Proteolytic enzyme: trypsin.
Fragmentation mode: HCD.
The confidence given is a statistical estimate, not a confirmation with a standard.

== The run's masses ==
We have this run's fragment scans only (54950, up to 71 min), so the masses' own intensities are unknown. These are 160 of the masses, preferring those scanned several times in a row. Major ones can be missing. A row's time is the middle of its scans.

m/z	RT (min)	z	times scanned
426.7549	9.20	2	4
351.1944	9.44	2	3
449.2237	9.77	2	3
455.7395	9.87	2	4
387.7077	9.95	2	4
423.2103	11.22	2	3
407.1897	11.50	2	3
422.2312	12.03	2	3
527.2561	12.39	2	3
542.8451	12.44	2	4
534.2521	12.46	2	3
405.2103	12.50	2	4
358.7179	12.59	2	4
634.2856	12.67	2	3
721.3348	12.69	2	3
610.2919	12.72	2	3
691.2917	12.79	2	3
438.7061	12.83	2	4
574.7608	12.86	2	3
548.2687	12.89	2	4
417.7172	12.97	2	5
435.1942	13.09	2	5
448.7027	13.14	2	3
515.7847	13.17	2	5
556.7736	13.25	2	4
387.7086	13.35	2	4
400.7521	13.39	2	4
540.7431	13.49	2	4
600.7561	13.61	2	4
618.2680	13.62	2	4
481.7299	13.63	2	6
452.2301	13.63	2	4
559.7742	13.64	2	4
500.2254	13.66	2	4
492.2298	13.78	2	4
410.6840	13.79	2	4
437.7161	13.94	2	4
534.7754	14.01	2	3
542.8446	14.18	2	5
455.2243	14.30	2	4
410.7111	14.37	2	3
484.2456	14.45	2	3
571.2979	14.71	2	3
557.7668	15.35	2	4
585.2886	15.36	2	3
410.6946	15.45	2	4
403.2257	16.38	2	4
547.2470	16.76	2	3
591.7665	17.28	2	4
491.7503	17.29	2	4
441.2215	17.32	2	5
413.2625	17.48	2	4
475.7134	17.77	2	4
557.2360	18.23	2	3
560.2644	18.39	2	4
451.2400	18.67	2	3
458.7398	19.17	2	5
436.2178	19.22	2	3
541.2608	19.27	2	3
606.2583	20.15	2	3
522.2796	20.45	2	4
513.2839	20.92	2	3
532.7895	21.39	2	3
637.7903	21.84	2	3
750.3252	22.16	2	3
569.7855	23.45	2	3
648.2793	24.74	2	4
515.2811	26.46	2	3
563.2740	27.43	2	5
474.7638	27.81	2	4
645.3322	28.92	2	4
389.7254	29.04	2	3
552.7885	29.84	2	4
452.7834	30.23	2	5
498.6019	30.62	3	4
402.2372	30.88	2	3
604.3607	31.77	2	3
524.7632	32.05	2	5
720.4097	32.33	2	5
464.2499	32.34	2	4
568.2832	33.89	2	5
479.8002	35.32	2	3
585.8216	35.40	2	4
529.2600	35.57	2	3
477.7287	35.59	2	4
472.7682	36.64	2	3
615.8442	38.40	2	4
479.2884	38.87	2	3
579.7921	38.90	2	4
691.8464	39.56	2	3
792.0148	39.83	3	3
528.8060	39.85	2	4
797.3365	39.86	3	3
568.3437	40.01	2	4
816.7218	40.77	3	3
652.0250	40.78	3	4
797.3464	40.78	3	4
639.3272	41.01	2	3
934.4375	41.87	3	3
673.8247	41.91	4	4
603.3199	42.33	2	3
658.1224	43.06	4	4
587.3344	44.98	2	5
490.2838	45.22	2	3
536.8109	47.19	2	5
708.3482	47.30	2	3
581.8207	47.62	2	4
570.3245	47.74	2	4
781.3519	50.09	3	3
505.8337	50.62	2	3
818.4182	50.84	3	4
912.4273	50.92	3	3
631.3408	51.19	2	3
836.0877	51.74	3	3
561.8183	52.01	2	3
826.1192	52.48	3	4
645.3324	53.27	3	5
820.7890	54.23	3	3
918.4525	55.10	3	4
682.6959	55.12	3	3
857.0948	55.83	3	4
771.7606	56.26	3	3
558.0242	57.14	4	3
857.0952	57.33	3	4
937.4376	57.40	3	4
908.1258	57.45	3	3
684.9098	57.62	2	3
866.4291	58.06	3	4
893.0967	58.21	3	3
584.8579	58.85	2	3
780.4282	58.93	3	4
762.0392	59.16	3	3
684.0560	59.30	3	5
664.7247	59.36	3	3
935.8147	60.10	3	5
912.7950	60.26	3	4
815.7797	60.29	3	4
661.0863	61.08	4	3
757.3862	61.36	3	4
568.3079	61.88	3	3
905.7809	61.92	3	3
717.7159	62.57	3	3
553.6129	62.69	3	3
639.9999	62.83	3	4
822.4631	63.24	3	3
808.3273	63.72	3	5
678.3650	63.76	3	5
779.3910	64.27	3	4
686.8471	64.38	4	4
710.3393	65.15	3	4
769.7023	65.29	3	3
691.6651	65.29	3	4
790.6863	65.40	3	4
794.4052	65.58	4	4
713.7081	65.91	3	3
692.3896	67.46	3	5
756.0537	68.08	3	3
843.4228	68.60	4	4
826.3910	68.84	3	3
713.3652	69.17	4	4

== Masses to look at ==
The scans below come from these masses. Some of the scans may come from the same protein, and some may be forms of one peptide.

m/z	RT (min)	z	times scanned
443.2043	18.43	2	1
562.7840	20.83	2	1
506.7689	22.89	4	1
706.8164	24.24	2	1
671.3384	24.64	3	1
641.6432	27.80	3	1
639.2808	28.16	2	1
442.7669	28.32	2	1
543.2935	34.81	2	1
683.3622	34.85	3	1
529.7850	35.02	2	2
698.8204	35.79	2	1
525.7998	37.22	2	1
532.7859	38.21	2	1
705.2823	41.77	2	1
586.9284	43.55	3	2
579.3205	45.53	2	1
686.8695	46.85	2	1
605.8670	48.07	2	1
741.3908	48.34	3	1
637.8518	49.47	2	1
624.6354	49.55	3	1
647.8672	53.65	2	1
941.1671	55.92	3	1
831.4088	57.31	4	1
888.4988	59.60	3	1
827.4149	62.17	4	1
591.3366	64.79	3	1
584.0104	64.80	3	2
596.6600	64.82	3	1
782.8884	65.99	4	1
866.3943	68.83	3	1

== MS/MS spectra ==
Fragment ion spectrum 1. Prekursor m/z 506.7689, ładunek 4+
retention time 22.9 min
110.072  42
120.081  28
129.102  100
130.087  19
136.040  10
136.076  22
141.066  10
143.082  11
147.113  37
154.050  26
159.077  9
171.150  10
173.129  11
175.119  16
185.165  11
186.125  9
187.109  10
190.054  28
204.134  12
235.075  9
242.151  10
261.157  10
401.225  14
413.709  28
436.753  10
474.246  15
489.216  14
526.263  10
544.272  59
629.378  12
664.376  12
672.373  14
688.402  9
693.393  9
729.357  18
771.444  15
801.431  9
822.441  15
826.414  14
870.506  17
Best candidate: SM(ox)TQHNVGALVVVKPGENK
Confidence: fairly high
Interpreted peaks: y1 147.113, y2 261.157, y5 544.272, y6 672.373, y7 771.444, y8 870.506, b2 235.075, y1-H2O 129.102, y1-NH3 130.087, y5-H2O 526.263, internal-GAL 242.151, imm. H 110.072

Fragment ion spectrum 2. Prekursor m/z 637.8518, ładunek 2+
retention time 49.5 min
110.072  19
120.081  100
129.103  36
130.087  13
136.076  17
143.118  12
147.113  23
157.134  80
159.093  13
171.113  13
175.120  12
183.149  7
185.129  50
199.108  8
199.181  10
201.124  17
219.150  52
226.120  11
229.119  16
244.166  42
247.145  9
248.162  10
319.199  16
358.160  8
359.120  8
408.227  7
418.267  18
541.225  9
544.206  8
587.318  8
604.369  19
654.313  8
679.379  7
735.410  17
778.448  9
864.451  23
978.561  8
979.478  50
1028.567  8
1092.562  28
Best candidate: FVDNEISLIPK
Confidence: fairly high
Interpreted peaks: y1 147.113, y2 244.166, y9 1028.567, b2 247.145, y1-H2O 129.103, y1-NH3 130.087, a2 219.150, internal-DNE 359.120, imm. F 120.081
Apparently also in the isolation window: ALLDEMSVVATK, 2+, precursor 638.84. Ions: b2 185.129, y2 248.162, y3 319.199, y4 418.267, y6 604.369, y7 735.410, y8 864.451, y9 979.478, y10 1092.562

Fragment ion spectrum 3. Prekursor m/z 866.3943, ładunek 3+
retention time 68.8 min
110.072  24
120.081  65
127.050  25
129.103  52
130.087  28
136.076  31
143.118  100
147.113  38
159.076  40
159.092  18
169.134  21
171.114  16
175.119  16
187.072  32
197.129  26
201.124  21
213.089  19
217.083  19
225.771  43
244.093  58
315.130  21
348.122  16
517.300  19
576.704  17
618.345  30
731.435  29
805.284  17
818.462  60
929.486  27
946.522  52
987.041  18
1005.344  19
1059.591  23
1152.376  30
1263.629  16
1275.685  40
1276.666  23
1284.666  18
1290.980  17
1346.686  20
Best candidate: DAGADEDMAEM(ox)VASEIQSLTEQIK
Confidence: fairly high
Not ruled out: DAGADEDM(ox)AEMVASEIQSLTEQIK [very low]
The peaks do not settle the modification site.
Interpreted peaks (top candidate): y1 147.113, y4 517.300, y5 618.345, y6 731.435, y7 818.462, y8 946.522, y9 1059.591, y11 1275.685, b2 187.072, b3 244.093, b4 315.130, b10 1005.344, b11 1152.376, y1-H2O 129.103, y1-NH3 130.087, y8-NH3 929.486, a2 159.076, internal-VA-CO 143.118, internal-VA 171.114, internal-SL 201.124, internal-SE 217.083, internal-AEM(ox) 348.122

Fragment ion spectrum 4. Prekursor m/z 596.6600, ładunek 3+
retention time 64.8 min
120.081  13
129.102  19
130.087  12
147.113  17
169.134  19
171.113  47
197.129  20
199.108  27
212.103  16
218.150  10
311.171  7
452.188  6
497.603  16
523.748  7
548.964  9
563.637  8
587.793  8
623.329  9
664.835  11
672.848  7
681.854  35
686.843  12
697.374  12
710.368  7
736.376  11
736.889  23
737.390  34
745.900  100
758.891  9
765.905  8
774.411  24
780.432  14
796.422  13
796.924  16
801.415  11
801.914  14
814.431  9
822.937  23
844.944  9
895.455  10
Best candidate: VPTPNVSVVDLVVNVAK plus a potassium ion in place of a proton (+37.956 Da), site not determined
Confidence: low
Interpreted peaks: y1 147.113, y2 218.150, y8 895.455, y13^2 697.374, y14^2 745.900, y14^3 497.603, y15^2 796.422, y16^2 844.944, y16^3 563.637, b2 197.129, y1-H2O 129.102, y1-NH3 130.087, y14-H2O^2 736.889, y14-NH3^2 737.390, a2 169.134, internal-VA 171.113, internal-PT 199.108, internal-PN 212.103, internal-PNV 311.171, y15^2 isotope 796.924

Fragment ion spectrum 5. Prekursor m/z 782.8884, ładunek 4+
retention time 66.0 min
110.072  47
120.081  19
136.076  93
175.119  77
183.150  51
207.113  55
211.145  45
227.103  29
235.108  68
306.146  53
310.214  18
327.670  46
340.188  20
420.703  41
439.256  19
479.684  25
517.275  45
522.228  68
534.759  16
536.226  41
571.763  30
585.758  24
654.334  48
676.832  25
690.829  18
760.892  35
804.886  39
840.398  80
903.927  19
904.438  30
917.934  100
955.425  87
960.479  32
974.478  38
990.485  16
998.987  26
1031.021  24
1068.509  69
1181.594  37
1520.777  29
Best candidate: YAAISQDNGLVPIVEPEILLDGEHNIDR plus a potassium ion in place of a proton (+37.956 Da), site not determined
Confidence: low
Interpreted peaks: y1 175.119, y4 517.275, y5 654.334, y5^2 327.670, y7 840.398, y7^2 420.703, y8 955.425, y9 1068.509, y9^2 534.759, y10 1181.594, y13 1520.777, y13^2 760.892, b2 235.108, b3 306.146, a2 207.113, internal-PI-CO 183.150, internal-PI 211.145, internal-EP 227.103, internal-LVP 310.214, internal-PEI 340.188, internal-PIVE 439.256, imm. H 110.072, imm. Y 136.076

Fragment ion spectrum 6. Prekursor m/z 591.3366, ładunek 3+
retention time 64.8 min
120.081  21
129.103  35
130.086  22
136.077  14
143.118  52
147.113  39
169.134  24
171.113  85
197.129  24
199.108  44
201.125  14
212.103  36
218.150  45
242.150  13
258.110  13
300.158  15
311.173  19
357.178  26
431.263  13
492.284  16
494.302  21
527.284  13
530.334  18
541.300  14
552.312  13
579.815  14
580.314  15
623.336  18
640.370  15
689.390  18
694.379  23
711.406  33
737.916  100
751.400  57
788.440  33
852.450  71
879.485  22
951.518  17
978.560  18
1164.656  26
Best candidate: VPTPNVSVVDLVVNVAK and a sodium ion in place of a proton (+21.982 Da), position not fixed by the fragments
Confidence: fairly high
Interpreted peaks: y1 147.113, y2 218.150, y4 431.263, y5 530.334, y8 879.485, y9 978.560, y11 1164.656, y13^2 689.390, y14^2 737.916, y14^3 492.284, y15^2 788.440, b2 197.129, y1-H2O 129.103, y1-NH3 130.086, y2-NH3 201.125, a2 169.134, internal-PNV 311.173

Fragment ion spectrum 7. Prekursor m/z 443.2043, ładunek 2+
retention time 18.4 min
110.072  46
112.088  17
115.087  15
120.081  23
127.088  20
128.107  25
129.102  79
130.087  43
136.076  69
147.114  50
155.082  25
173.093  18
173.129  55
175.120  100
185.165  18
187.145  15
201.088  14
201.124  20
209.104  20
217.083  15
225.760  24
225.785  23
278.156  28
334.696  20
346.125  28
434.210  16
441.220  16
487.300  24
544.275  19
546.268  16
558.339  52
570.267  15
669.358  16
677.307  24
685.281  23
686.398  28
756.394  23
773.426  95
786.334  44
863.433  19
Best candidate: VTDEYMK
Confidence: fairly high
Interpreted peaks: y1 147.114, y2 278.156, y3 441.220, y4 570.267, y5 685.281, y6 786.334, b2 201.124, y1-H2O 129.102, y1-NH3 130.087, a2 173.129, p-H2O^2 434.210, internal-TDE 346.125, imm. Y 136.076

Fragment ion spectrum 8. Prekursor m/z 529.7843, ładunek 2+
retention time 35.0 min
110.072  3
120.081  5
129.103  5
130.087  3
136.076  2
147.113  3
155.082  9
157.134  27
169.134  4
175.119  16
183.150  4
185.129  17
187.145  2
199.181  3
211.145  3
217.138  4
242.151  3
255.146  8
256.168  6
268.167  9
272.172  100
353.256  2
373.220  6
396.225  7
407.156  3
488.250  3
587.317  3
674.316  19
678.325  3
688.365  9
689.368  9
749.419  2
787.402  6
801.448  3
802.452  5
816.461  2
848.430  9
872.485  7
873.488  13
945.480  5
Best candidate: IPGLQYDPR
Confidence: high
Interpreted peaks: y1 175.119, y2 272.172, y5 678.325, y7 848.430, y8 945.480, b2 211.145, b3 268.167, b7 787.402, y2-NH3 255.146, a2 183.150, internal-PG 155.082, internal-LQ 242.151, internal-PGLQ 396.225, internal-QYD 407.156, internal-PGLQYD 674.316, imm. Y 136.076
Apparently also in the isolation window: AIALTVDTPR, 2+, precursor 528.80. Ions: b2 185.129, b3 256.168, y3 373.220, y4 488.250, y5 587.317, y6 688.365, y7 801.448, y8 872.485

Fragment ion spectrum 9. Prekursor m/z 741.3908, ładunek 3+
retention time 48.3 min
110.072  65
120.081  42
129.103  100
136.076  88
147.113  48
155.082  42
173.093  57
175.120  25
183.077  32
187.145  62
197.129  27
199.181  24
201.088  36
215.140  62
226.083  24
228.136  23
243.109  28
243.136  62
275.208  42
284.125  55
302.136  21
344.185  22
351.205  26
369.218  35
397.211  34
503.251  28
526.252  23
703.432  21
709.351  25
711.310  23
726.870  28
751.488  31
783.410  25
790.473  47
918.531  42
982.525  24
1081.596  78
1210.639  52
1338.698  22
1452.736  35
Best candidate: EATLELLNQEYQSSDIIKK
Confidence: high
Interpreted peaks: y1 147.113, y2 275.208, y6 703.432, y7 790.473, y8 918.531, y9 1081.596, y10 1210.639, y11 1338.698, y12 1452.736, y12^2 726.870, y13^2 783.410, b2 201.088, b3 302.136, y1-H2O 129.103, b2-H2O 183.077, b3-H2O 284.125, b4-H2O 397.211, b5-H2O 526.252, a2 173.093, internal-TL-CO 187.145, internal-TL-H2O 197.129, internal-TL 215.140, internal-LN 228.136, internal-NQ 243.109, internal-LE 243.136, internal-TLE 344.185, imm. Y 136.076

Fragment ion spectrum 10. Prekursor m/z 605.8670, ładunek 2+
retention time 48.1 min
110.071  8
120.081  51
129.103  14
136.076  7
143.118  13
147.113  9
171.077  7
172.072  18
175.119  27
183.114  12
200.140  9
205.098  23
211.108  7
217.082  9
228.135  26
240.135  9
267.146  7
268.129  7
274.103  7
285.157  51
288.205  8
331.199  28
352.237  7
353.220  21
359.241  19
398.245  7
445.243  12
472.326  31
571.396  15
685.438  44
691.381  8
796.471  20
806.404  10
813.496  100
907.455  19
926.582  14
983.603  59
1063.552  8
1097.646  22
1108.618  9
Best candidate: INGIQNVLALR
Confidence: high
Interpreted peaks: y1 175.119, y2 288.205, y3 359.241, y4 472.326, y5 571.396, y6 685.438, y7 813.496, y8 926.582, y9 983.603, y10 1097.646, b2 228.135, b3 285.157, b4 398.245, y7-NH3 796.471, b2-NH3 211.108, b3-H2O 267.146, b3-NH3 268.129, a2 200.140, internal-NG 172.072
Apparently also in the isolation window: FGVTDFVNPSK, 2+, precursor 605.81. Ions: y1 147.113, b2 205.098, y3 331.199, y4 445.243, y6 691.381, y7 806.404, y8 907.455, y10 1063.552

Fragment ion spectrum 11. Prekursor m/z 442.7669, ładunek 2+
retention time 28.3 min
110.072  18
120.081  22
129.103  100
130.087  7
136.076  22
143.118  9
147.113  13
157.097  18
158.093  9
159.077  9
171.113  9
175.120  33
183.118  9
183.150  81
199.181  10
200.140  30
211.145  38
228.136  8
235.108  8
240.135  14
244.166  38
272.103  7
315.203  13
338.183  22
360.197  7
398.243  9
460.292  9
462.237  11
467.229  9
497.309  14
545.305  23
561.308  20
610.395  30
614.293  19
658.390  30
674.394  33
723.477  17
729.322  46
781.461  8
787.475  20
Best candidate: PLIVMSPK
Confidence: low
Not ruled out: PLIVM(ox)APK [very low]
More than one peptide fits the precursor and some of the fragments.
Interpreted peaks (top candidate): y1 147.113, y2 244.166, y4 462.237, y5 561.308, y6 674.394, y7 787.475, b2 211.145, y1-H2O 129.103, y1-NH3 130.087, a2 183.150

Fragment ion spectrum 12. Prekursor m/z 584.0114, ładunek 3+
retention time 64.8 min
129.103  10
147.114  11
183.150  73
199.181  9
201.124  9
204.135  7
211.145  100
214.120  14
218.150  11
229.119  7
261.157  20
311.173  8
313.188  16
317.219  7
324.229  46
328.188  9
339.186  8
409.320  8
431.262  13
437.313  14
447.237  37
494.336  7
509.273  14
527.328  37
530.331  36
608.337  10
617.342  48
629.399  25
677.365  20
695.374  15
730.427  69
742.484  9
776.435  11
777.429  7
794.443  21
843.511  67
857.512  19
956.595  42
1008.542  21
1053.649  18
Relative to scan 6, the neutral mass is about 21.98 Da lighter. Recurring here: that scan's y1, y2, y4 and y5. Moved by the same mass: that scan's y8 to 857.512.
Best candidate: VPTPNVSVVDLVVNVAK
Confidence: high
Interpreted peaks: y1 147.114, y2 218.150, y3 317.219, y4 431.262, y5 530.331, y6 629.399, y7 742.484, y8 857.512, b5 509.273, b6 608.337, b7 695.374, b8 794.443, b10 1008.542, y1-H2O 129.103, y2-NH3 201.124, b7-H2O 677.365, b8-H2O 776.435, internal-PNV 311.173, internal-VVN 313.188, internal-VDL 328.188
Apparently also in the isolation window: IPLILGIWGGK, 2+, precursor 583.87. Ions: y2 204.135, b2 211.145, y3 261.157, b3 324.229, b4 437.313, y4 447.237, y6 617.342, y7 730.427, y8 843.511, y9 956.595, y10 1053.649

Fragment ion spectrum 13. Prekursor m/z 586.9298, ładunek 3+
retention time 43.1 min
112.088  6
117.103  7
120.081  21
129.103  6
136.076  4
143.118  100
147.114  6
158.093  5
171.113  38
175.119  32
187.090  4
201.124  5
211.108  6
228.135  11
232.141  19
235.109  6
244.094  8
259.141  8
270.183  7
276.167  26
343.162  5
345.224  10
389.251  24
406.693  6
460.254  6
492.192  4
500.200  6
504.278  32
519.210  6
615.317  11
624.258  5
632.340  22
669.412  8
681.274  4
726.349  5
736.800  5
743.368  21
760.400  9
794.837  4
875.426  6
Best candidate: GLVQDFSDDQQDITR with a sodium ion in place of a proton (+21.982 Da) (unlocalised)
Confidence: fairly high
Interpreted peaks: y1 175.119, y2 276.167, y3 389.251, y4 504.278, y5 632.340, y6 760.400, y7 875.426, y11^2 681.274, y13^2 794.837, b2 171.113, b3 270.183, y1-NH3 158.093, y2-NH3 259.141, y5-NH3 615.317, y6-NH3 743.368, y12-NH3^2 736.800, a2 143.118, internal-VQ 228.135, internal-FS 235.109, internal-QD 244.094, internal-VQD 343.162, imm. R-NH3 112.088, imm. F 120.081

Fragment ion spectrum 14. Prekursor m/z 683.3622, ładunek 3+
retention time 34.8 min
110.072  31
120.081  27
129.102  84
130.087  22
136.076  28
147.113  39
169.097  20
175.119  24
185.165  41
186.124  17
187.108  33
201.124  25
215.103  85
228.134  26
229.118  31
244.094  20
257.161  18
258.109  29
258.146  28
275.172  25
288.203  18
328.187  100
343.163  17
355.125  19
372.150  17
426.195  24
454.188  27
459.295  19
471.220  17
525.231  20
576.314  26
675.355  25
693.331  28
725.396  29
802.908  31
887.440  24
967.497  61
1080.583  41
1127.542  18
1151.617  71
Best candidate: VDLVQENVAINQHEAIQK
Confidence: high
Interpreted peaks: y1 147.113, y2 275.172, y4 459.295, y6 725.396, y8 967.497, y9 1080.583, y10 1151.617, y10^2 576.314, b2 215.103, b3 328.187, y1-H2O 129.102, y1-NH3 130.087, y2-H2O 257.161, y2-NH3 258.146, y14-NH3^2 802.908, a2 187.108, internal-DL-CO 201.124, internal-VQ 228.134, internal-DL 229.118, internal-EN 244.094, internal-QE 258.109, internal-ENV 343.163, internal-QEN 372.150, internal-VQEN 471.220, imm. H 110.072

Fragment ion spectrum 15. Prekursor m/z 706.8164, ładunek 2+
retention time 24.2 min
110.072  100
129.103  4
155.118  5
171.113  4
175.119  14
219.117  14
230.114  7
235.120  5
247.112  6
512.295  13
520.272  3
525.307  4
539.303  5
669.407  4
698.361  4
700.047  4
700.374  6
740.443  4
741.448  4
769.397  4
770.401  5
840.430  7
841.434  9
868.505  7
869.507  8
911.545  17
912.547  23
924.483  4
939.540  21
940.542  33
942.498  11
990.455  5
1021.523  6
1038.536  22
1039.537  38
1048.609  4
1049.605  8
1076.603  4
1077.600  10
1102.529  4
Best candidate: M(ox)VTEALEAM(ox)EEK
Confidence: low
Interpreted peaks: b2 247.112, y1-H2O 129.103, y10-CH4SO 1102.529, a2 219.117
Apparently also in the isolation window: RAQSLLAAGAHPTAAADSLHR, 3+, precursor 705.38. Ions: y1 175.119, y4 512.295, b6 669.407, y6 698.361, b7 740.443, y7 769.397, y8 840.430, b9 868.505, b10 939.540, y10 1038.536, b11 1076.603

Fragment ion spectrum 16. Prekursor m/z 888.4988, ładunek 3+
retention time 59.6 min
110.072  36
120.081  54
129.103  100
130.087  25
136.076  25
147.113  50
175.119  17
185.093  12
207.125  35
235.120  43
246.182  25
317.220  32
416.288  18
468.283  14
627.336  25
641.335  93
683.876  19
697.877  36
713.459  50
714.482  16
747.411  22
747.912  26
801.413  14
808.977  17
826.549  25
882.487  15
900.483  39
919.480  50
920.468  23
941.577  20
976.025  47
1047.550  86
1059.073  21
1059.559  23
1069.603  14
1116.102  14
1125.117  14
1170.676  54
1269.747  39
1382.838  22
Best candidate: KAGQSIESVFPHLVTQDLPSLVAVK
Confidence: high
Interpreted peaks: y1 147.113, y2 246.182, y3 317.220, y4 416.288, y7 713.459, y8 826.549, y9 941.577, y11 1170.676, y12 1269.747, y13 1382.838, y15^2 808.977, b8 801.413, b9 900.483, b10 1047.550, b12^2 641.335, b13^2 697.877, b14^2 747.411, b17^2 919.480, b18^2 976.025, y1-H2O 129.103, y1-NH3 130.087, b3-H2O^2 120.081, b20-NH3^2 1059.559, b21-NH3^2 1116.102, internal-PS 185.093, internal-PH-CO 207.125, internal-PH 235.120, internal-PSLVA 468.283, imm. H 110.072, b14^2 isotope 747.912

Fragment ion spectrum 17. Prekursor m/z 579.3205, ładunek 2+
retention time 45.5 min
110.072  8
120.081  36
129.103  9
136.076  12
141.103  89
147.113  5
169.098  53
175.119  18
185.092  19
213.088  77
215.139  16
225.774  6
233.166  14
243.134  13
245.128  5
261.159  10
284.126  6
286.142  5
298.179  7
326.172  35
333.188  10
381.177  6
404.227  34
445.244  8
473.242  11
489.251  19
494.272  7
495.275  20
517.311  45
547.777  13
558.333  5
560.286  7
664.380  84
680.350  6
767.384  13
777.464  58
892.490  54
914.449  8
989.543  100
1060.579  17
Best candidate: PAPDIFLAASR
Confidence: high
Interpreted peaks: y1 175.119, y3 333.188, y4 404.227, y5 517.311, y6 664.380, y7 777.464, y8 892.490, y9 989.543, y9^2 495.275, y10 1060.579, b2 169.098, b4 381.177, y2-NH3 245.128, a2 141.103, internal-PD-CO 185.092, internal-PD 213.088, internal-IF-CO 233.166, internal-IF 261.159, internal-APD 284.126, internal-PDI 326.172, internal-PDIF 473.242, imm. F 120.081

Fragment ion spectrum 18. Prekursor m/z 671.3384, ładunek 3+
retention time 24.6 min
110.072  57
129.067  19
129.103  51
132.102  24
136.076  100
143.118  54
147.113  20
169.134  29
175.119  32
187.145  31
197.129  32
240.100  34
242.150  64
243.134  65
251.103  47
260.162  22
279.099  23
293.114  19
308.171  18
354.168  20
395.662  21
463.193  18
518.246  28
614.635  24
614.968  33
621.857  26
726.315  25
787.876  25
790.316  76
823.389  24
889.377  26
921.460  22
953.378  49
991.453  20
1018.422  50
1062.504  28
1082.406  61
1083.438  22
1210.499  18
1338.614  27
Best candidate: GLPVAHVEYEGESHGFRK
Confidence: fairly high
Interpreted peaks: y1 147.113, y11 1338.614, y13^2 787.876, y14^2 823.389, y16^2 921.460, y16^3 614.635, y1-H2O 129.103, a2 143.118, internal-VAH 308.171, imm. H 110.072, imm. Y 136.076, y16^3 isotope 614.968

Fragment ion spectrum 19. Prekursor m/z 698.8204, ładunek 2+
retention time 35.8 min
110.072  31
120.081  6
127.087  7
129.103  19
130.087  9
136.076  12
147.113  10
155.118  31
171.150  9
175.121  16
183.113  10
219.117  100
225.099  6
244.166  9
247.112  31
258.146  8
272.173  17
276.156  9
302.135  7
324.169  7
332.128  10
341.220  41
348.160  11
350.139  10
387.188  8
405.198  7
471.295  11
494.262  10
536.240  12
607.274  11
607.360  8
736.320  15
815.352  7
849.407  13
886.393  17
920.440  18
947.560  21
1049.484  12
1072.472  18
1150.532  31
Best candidate: M(ox)VTEALEAMEEK
Confidence: high
Interpreted peaks: y1 147.113, y2 276.156, y3 405.198, y4 536.240, y5 607.274, y6 736.320, y7 849.407, y8 920.440, y9 1049.484, y10 1150.532, b2 247.112, b3 348.160, y1-H2O 129.103, y1-NH3 130.087, y2-H2O 258.146, y3-H2O 387.188, b2-CH4SO 183.113, a2 219.117, internal-TEA 302.135, internal-EAM 332.128

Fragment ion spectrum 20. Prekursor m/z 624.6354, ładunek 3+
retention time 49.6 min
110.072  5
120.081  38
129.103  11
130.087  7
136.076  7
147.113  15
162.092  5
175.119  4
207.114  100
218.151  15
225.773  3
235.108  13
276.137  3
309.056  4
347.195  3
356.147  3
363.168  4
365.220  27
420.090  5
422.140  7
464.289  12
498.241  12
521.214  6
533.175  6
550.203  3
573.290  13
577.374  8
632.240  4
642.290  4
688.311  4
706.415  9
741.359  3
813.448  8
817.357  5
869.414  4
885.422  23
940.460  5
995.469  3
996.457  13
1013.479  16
Best candidate: IDFHEVAGALEDPEEAK as its M+2 isotope
Confidence: high
Interpreted peaks: y1 147.113, y2 218.151, y3 347.195, y5 573.290, y6 688.311, y7 817.357, b5 642.290, b6 741.359, b8 869.414, b9 940.460, y1-H2O 129.103, y1-NH3 130.087, internal-PEE 356.147, imm. H 110.072, imm. F 120.081

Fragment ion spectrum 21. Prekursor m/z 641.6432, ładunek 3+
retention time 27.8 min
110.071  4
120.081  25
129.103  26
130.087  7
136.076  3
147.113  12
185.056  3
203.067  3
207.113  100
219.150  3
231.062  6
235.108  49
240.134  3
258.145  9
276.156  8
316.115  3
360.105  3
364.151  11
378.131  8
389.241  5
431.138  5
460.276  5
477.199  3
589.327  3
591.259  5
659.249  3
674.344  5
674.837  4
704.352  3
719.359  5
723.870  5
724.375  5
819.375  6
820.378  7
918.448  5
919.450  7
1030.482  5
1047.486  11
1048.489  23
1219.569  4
Best candidate: DDFVVKEEEIKEGEEK
Confidence: high
Interpreted peaks: y1 147.113, y2 276.156, y5 591.259, y6 719.359, y10 1219.569, y12^2 723.870, b2 231.062, b3 378.131, b4 477.199, y1-H2O 129.103, y1-NH3 130.087, y2-H2O 258.145, a2 203.067, internal-EGE 316.115, imm. F 120.081, y12^2 isotope 724.375

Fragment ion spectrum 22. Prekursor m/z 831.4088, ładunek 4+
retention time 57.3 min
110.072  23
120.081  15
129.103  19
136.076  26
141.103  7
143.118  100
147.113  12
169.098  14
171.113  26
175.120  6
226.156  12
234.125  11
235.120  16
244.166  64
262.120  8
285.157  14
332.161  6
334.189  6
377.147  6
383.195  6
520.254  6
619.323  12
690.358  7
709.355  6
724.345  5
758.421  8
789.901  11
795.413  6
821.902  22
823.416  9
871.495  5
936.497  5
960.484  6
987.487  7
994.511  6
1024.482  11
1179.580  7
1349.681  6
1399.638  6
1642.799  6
Best candidate: GINFDLPHVIGDAPAYPGVEHVGGDM(ox)FASVPK
Confidence: fairly high
Interpreted peaks: y1 147.113, y2 244.166, y7 795.413, y10 1024.482, y16 1642.799, y16^2 821.902, y19^2 987.487, b2 171.113, b3 285.157, b13 1349.681, y1-H2O 129.103, y2-H2O 226.156, y10-CH4SO 960.484, y16-CH4SO^2 789.901, a2 143.118, internal-AP-CO 141.103, internal-AP 169.098, internal-NF-CO 234.125, internal-PH 235.120, internal-NF 262.120, internal-PAY 332.161, internal-PHV 334.189, internal-NFD 377.147, internal-PGVE 383.195, internal-PGVEH 520.254, internal-PHVIGD 619.323, imm. H 110.072, imm. F 120.081, imm. Y 136.076

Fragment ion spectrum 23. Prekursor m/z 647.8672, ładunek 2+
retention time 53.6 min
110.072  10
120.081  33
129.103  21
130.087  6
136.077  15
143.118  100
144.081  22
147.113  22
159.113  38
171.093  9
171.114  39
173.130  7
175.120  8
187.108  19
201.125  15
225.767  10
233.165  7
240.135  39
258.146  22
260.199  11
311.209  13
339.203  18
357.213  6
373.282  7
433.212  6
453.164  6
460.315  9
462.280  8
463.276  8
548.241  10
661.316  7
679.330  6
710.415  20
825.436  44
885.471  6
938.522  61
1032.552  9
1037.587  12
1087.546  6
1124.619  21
Best candidate: GISVIDSYSLLK
Confidence: low
Not ruled out: GLSVIDSYSLLK [low]
The sequence fits with Ile and with Leu.
Interpreted peaks (top candidate): y1 147.113, y2 260.199, y3 373.282, y4 460.315, y6 710.415, y7 825.436, y8 938.522, y9 1037.587, y10 1124.619, b2 171.114, b3 258.146, b4 357.213, y1-H2O 129.103, y1-NH3 130.087, b3-H2O 240.135, b4-H2O 339.203, a2 143.118, internal-SV-CO 159.113, internal-IS-CO 173.130, internal-SV 187.108, internal-IS 201.125, internal-DSYS 453.164, imm. Y 136.077

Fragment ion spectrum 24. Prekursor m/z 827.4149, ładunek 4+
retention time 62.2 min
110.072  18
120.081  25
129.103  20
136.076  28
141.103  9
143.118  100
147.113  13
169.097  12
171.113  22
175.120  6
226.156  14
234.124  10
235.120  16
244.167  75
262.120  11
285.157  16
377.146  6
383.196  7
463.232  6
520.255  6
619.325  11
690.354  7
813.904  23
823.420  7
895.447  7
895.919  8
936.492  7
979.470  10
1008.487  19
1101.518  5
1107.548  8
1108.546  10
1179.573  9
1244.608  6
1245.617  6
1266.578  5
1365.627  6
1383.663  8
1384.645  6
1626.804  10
Compared with scan 22, this peptide measures about 15.98 Da lighter. Shared peaks include that scan's b2, b3, y1 and y2. Shifted by that mass, divided by the ion's charge: scan 22's y10 to 1008.487, y16 to 1626.804, y16^2 to 813.904.
Best candidate: GINFDLPHVIGDAPAYPGVEHVGGDMFASVPK
Confidence: fairly high
Interpreted peaks: y1 147.113, y2 244.167, y10 1008.487, y11 1107.548, y12 1244.608, y16 1626.804, y16^2 813.904, y19^2 979.470, b2 171.113, b3 285.157, y1-H2O 129.103, y2-H2O 226.156, a2 143.118, internal-AP-CO 141.103, internal-AP 169.097, internal-NF-CO 234.124, internal-PH 235.120, internal-NF 262.120, internal-NFD 377.146, internal-PGVE 383.196, internal-DLPH 463.232, internal-PGVEH 520.255, internal-PHVIGD 619.325, imm. H 110.072, imm. F 120.081, imm. Y 136.076, y11 isotope 1108.546, y12 isotope 1245.617

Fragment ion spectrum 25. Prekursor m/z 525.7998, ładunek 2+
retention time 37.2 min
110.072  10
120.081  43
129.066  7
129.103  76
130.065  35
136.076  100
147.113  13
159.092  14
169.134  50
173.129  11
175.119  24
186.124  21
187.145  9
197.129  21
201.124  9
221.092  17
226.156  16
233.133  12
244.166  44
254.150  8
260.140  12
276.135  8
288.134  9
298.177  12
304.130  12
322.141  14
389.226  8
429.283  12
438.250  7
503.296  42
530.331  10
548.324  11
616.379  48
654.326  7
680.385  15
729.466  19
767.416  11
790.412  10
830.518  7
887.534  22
Best candidate: YGTLISLQR
Confidence: high
Interpreted peaks: y1 175.119, y4 503.296, y5 616.379, y6 729.466, y7 830.518, y8 887.534, b2 221.092, b3 322.141, b3-H2O 304.130, imm. Y 136.076

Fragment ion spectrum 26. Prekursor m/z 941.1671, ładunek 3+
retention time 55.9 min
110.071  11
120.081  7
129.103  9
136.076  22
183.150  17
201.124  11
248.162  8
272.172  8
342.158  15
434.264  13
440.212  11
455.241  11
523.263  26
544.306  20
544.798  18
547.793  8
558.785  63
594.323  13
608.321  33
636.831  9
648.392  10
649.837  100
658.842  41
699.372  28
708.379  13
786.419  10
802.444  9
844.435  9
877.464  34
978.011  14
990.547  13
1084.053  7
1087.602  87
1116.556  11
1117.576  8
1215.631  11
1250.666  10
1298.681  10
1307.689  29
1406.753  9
Best candidate: FGHLPHLQDAVTVVGYPLGGDTISVTK
Confidence: high
Interpreted peaks: y2 248.162, y4 434.264, y6 648.392, y9 877.464, y10 990.547, y11 1087.602, y11^2 544.306, y12 1250.666, y13 1307.689, y14 1406.753, b3 342.158, b4 455.241, b7 802.444, b9^2 523.263, b10 1116.556, b10^2 558.785, b11 1215.631, b11^2 608.321, b12^2 658.842, b13^2 708.379, b15^2 786.419, y1-H2O 129.103, b12-H2O 1298.681, b12-H2O^2 649.837, b13-H2O^2 699.372, internal-VT 201.124, internal-PLGGD 440.212, imm. H 110.071, imm. F 120.081, imm. Y 136.076

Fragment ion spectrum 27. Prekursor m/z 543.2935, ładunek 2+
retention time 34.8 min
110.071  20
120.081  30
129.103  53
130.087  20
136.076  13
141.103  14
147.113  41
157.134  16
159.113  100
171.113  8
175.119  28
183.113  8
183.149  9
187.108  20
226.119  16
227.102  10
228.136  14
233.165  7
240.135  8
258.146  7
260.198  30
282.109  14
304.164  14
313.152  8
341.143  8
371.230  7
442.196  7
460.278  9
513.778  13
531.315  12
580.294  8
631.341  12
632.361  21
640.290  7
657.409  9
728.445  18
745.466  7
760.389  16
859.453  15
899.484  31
Best candidate: SVGD(-h2o)LTAAELK
Confidence: fairly high
Interpreted peaks: y1 147.113, y2 260.198, y4 460.278, y5 531.315, y6 632.361, y9 899.484, b2 187.108, b4 341.143, y1-H2O 129.103, y1-NH3 130.087, y3-H2O 371.230, b3-H2O 226.119, a2 159.113, a4 313.152

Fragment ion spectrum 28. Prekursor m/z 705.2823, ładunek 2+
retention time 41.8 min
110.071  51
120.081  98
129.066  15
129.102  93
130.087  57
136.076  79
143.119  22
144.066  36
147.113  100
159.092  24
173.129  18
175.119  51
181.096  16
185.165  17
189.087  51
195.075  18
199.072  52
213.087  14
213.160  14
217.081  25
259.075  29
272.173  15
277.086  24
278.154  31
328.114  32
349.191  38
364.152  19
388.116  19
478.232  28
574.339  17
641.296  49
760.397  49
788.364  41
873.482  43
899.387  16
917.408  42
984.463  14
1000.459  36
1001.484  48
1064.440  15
Best candidate: DTEM(ox)EFYEAMK
Confidence: high
Interpreted peaks: y1 147.113, y2 278.154, y3 349.191, y4 478.232, y5 641.296, y6 788.364, y7 917.408, y8 1064.440, b2 217.081, y1-H2O 129.102, y1-NH3 130.087, y7-H2O 899.387, b2-H2O 199.072, b3-H2O 328.114, a2 189.087, internal-EM(ox)-H2O 259.075, internal-EM(ox) 277.086, internal-YEA 364.152, imm. F 120.081, imm. Y 136.076

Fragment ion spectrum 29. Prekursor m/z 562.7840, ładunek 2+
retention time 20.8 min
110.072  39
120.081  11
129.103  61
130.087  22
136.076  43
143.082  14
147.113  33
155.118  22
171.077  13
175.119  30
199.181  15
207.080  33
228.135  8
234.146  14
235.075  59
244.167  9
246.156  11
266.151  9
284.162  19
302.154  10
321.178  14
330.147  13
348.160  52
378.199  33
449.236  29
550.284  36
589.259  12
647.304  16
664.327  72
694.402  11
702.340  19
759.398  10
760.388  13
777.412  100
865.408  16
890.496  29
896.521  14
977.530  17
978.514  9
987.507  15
Best candidate: M(ox)SILNTAGSSK
Confidence: high
Interpreted peaks: y1 147.113, y2 234.146, y3 321.178, y4 378.199, y5 449.236, y6 550.284, y7 664.327, y8 777.412, y9 890.496, y10 977.530, b2 235.075, b3 348.160, y1-H2O 129.103, y1-NH3 130.087, y7-NH3 647.304, y8-H2O 759.398, y8-NH3 760.388, b2-CH4SO 171.077, b3-CH4SO 284.162, b3-H2O 330.147, a2 207.080, internal-LN 228.135

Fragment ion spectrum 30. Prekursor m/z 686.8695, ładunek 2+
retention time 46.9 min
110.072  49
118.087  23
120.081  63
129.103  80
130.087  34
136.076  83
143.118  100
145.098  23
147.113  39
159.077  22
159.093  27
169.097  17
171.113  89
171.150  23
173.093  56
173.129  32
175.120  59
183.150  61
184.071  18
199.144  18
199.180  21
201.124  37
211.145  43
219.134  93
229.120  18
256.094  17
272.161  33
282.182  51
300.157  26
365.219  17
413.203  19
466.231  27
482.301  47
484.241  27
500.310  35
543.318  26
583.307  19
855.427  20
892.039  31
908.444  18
Best candidate: AVETTVNSAPIATV
Confidence: fairly high
Interpreted peaks: y1 118.087, y2 219.134, y5 500.310, b2 171.113, b3 300.157, y2-H2O 201.124, y5-H2O 482.301, b5-H2O 484.241, b6-H2O 583.307, b9-H2O 855.427, a2 143.118, a3 272.161, internal-API 282.182

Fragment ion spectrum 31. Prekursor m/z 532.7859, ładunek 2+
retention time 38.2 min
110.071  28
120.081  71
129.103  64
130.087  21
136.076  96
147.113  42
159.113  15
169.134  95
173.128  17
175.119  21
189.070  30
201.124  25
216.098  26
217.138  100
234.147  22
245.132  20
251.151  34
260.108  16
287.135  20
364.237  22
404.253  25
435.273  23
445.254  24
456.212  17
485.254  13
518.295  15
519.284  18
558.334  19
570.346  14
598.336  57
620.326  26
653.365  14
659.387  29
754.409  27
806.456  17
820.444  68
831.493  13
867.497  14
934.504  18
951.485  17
Best candidate: IMSLTDGLSK
Confidence: high
Interpreted peaks: y1 147.113, y2 234.147, y4 404.253, y5 519.284, y6 620.326, y8 820.444, y9 951.485, b2 245.132, b4 445.254, y1-H2O 129.103, y1-NH3 130.087, a2 217.138
Apparently also in the isolation window: MGAFTLGVNR, 2+, precursor 533.28. Ions: y1 175.119, b2 189.070, b3 260.108, y5 558.334, y6 659.387, y7 806.456

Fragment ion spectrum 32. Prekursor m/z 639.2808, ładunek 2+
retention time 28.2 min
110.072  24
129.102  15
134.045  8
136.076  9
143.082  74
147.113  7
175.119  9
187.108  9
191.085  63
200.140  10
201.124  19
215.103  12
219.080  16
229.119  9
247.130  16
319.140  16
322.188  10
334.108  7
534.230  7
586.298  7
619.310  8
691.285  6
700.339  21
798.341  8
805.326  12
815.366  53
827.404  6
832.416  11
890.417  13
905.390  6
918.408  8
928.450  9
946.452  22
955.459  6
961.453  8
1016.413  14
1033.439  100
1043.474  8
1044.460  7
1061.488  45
Best candidate: VDSAANWSQHY
Confidence: fairly high
Interpreted peaks: y2 319.140, y4 534.230, y7 905.390, b2 215.103, a2 187.108, imm. H 110.072, imm. Y 136.076

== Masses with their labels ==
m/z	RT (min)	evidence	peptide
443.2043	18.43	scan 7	VTDEYMK
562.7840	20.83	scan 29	M(ox)SILNTAGSSK
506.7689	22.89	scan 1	SM(ox)TQHNVGALVVVKPGENK
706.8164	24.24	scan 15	M(ox)VTEALEAM(ox)EEK (uncertain)
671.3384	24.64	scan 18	GLPVAHVEYEGESHGFRK
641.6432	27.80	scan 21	DDFVVKEEEIKEGEEK
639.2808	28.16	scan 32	VDSAANWSQHY
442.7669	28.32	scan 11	PLIVMSPK (uncertain)
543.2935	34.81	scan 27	SVGD(-h2o)LTAAELK
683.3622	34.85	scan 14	VDLVQENVAINQHEAIQK
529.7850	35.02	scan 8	IPGLQYDPR
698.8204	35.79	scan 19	M(ox)VTEALEAMEEK
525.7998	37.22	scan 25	YGTLISLQR
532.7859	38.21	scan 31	IMSLTDGLSK
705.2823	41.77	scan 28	DTEM(ox)EFYEAMK
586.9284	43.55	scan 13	GLVQDFSDDQQDITR and a sodium ion in place of a proton (+21.982 Da), position not fixed by the fragments
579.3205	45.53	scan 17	PAPDIFLAASR
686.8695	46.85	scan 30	AVETTVNSAPIATV
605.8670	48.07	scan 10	INGIQNVLALR
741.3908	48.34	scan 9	EATLELLNQEYQSSDIIKK
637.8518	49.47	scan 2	FVDNEISLIPK
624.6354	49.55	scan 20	IDFHEVAGALEDPEEAK as its M+2 isotope
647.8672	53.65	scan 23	GISVIDSYSLLK (I or L uncertain)
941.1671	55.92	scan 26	FGHLPHLQDAVTVVGYPLGGDTISVTK
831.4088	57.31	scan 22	GINFDLPHVIGDAPAYPGVEHVGGDM(ox)FASVPK
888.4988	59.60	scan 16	KAGQSIESVFPHLVTQDLPSLVAVK
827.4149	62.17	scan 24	GINFDLPHVIGDAPAYPGVEHVGGDMFASVPK
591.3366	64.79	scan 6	VPTPNVSVVDLVVNVAK + a sodium ion in place of a proton (+21.982 Da) (site open)
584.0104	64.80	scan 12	VPTPNVSVVDLVVNVAK
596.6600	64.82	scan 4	VPTPNVSVVDLVVNVAK, carrying a potassium ion in place of a proton (+37.956 Da) at an undetermined site (only a guess)
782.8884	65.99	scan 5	YAAISQDNGLVPIVEPEILLDGEHNIDR and a potassium ion in place of a proton (+37.956 Da), position not fixed by the fragments (only a guess)
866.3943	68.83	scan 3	DAGADEDMAEM(ox)VASEIQSLTEQIK (site uncertain)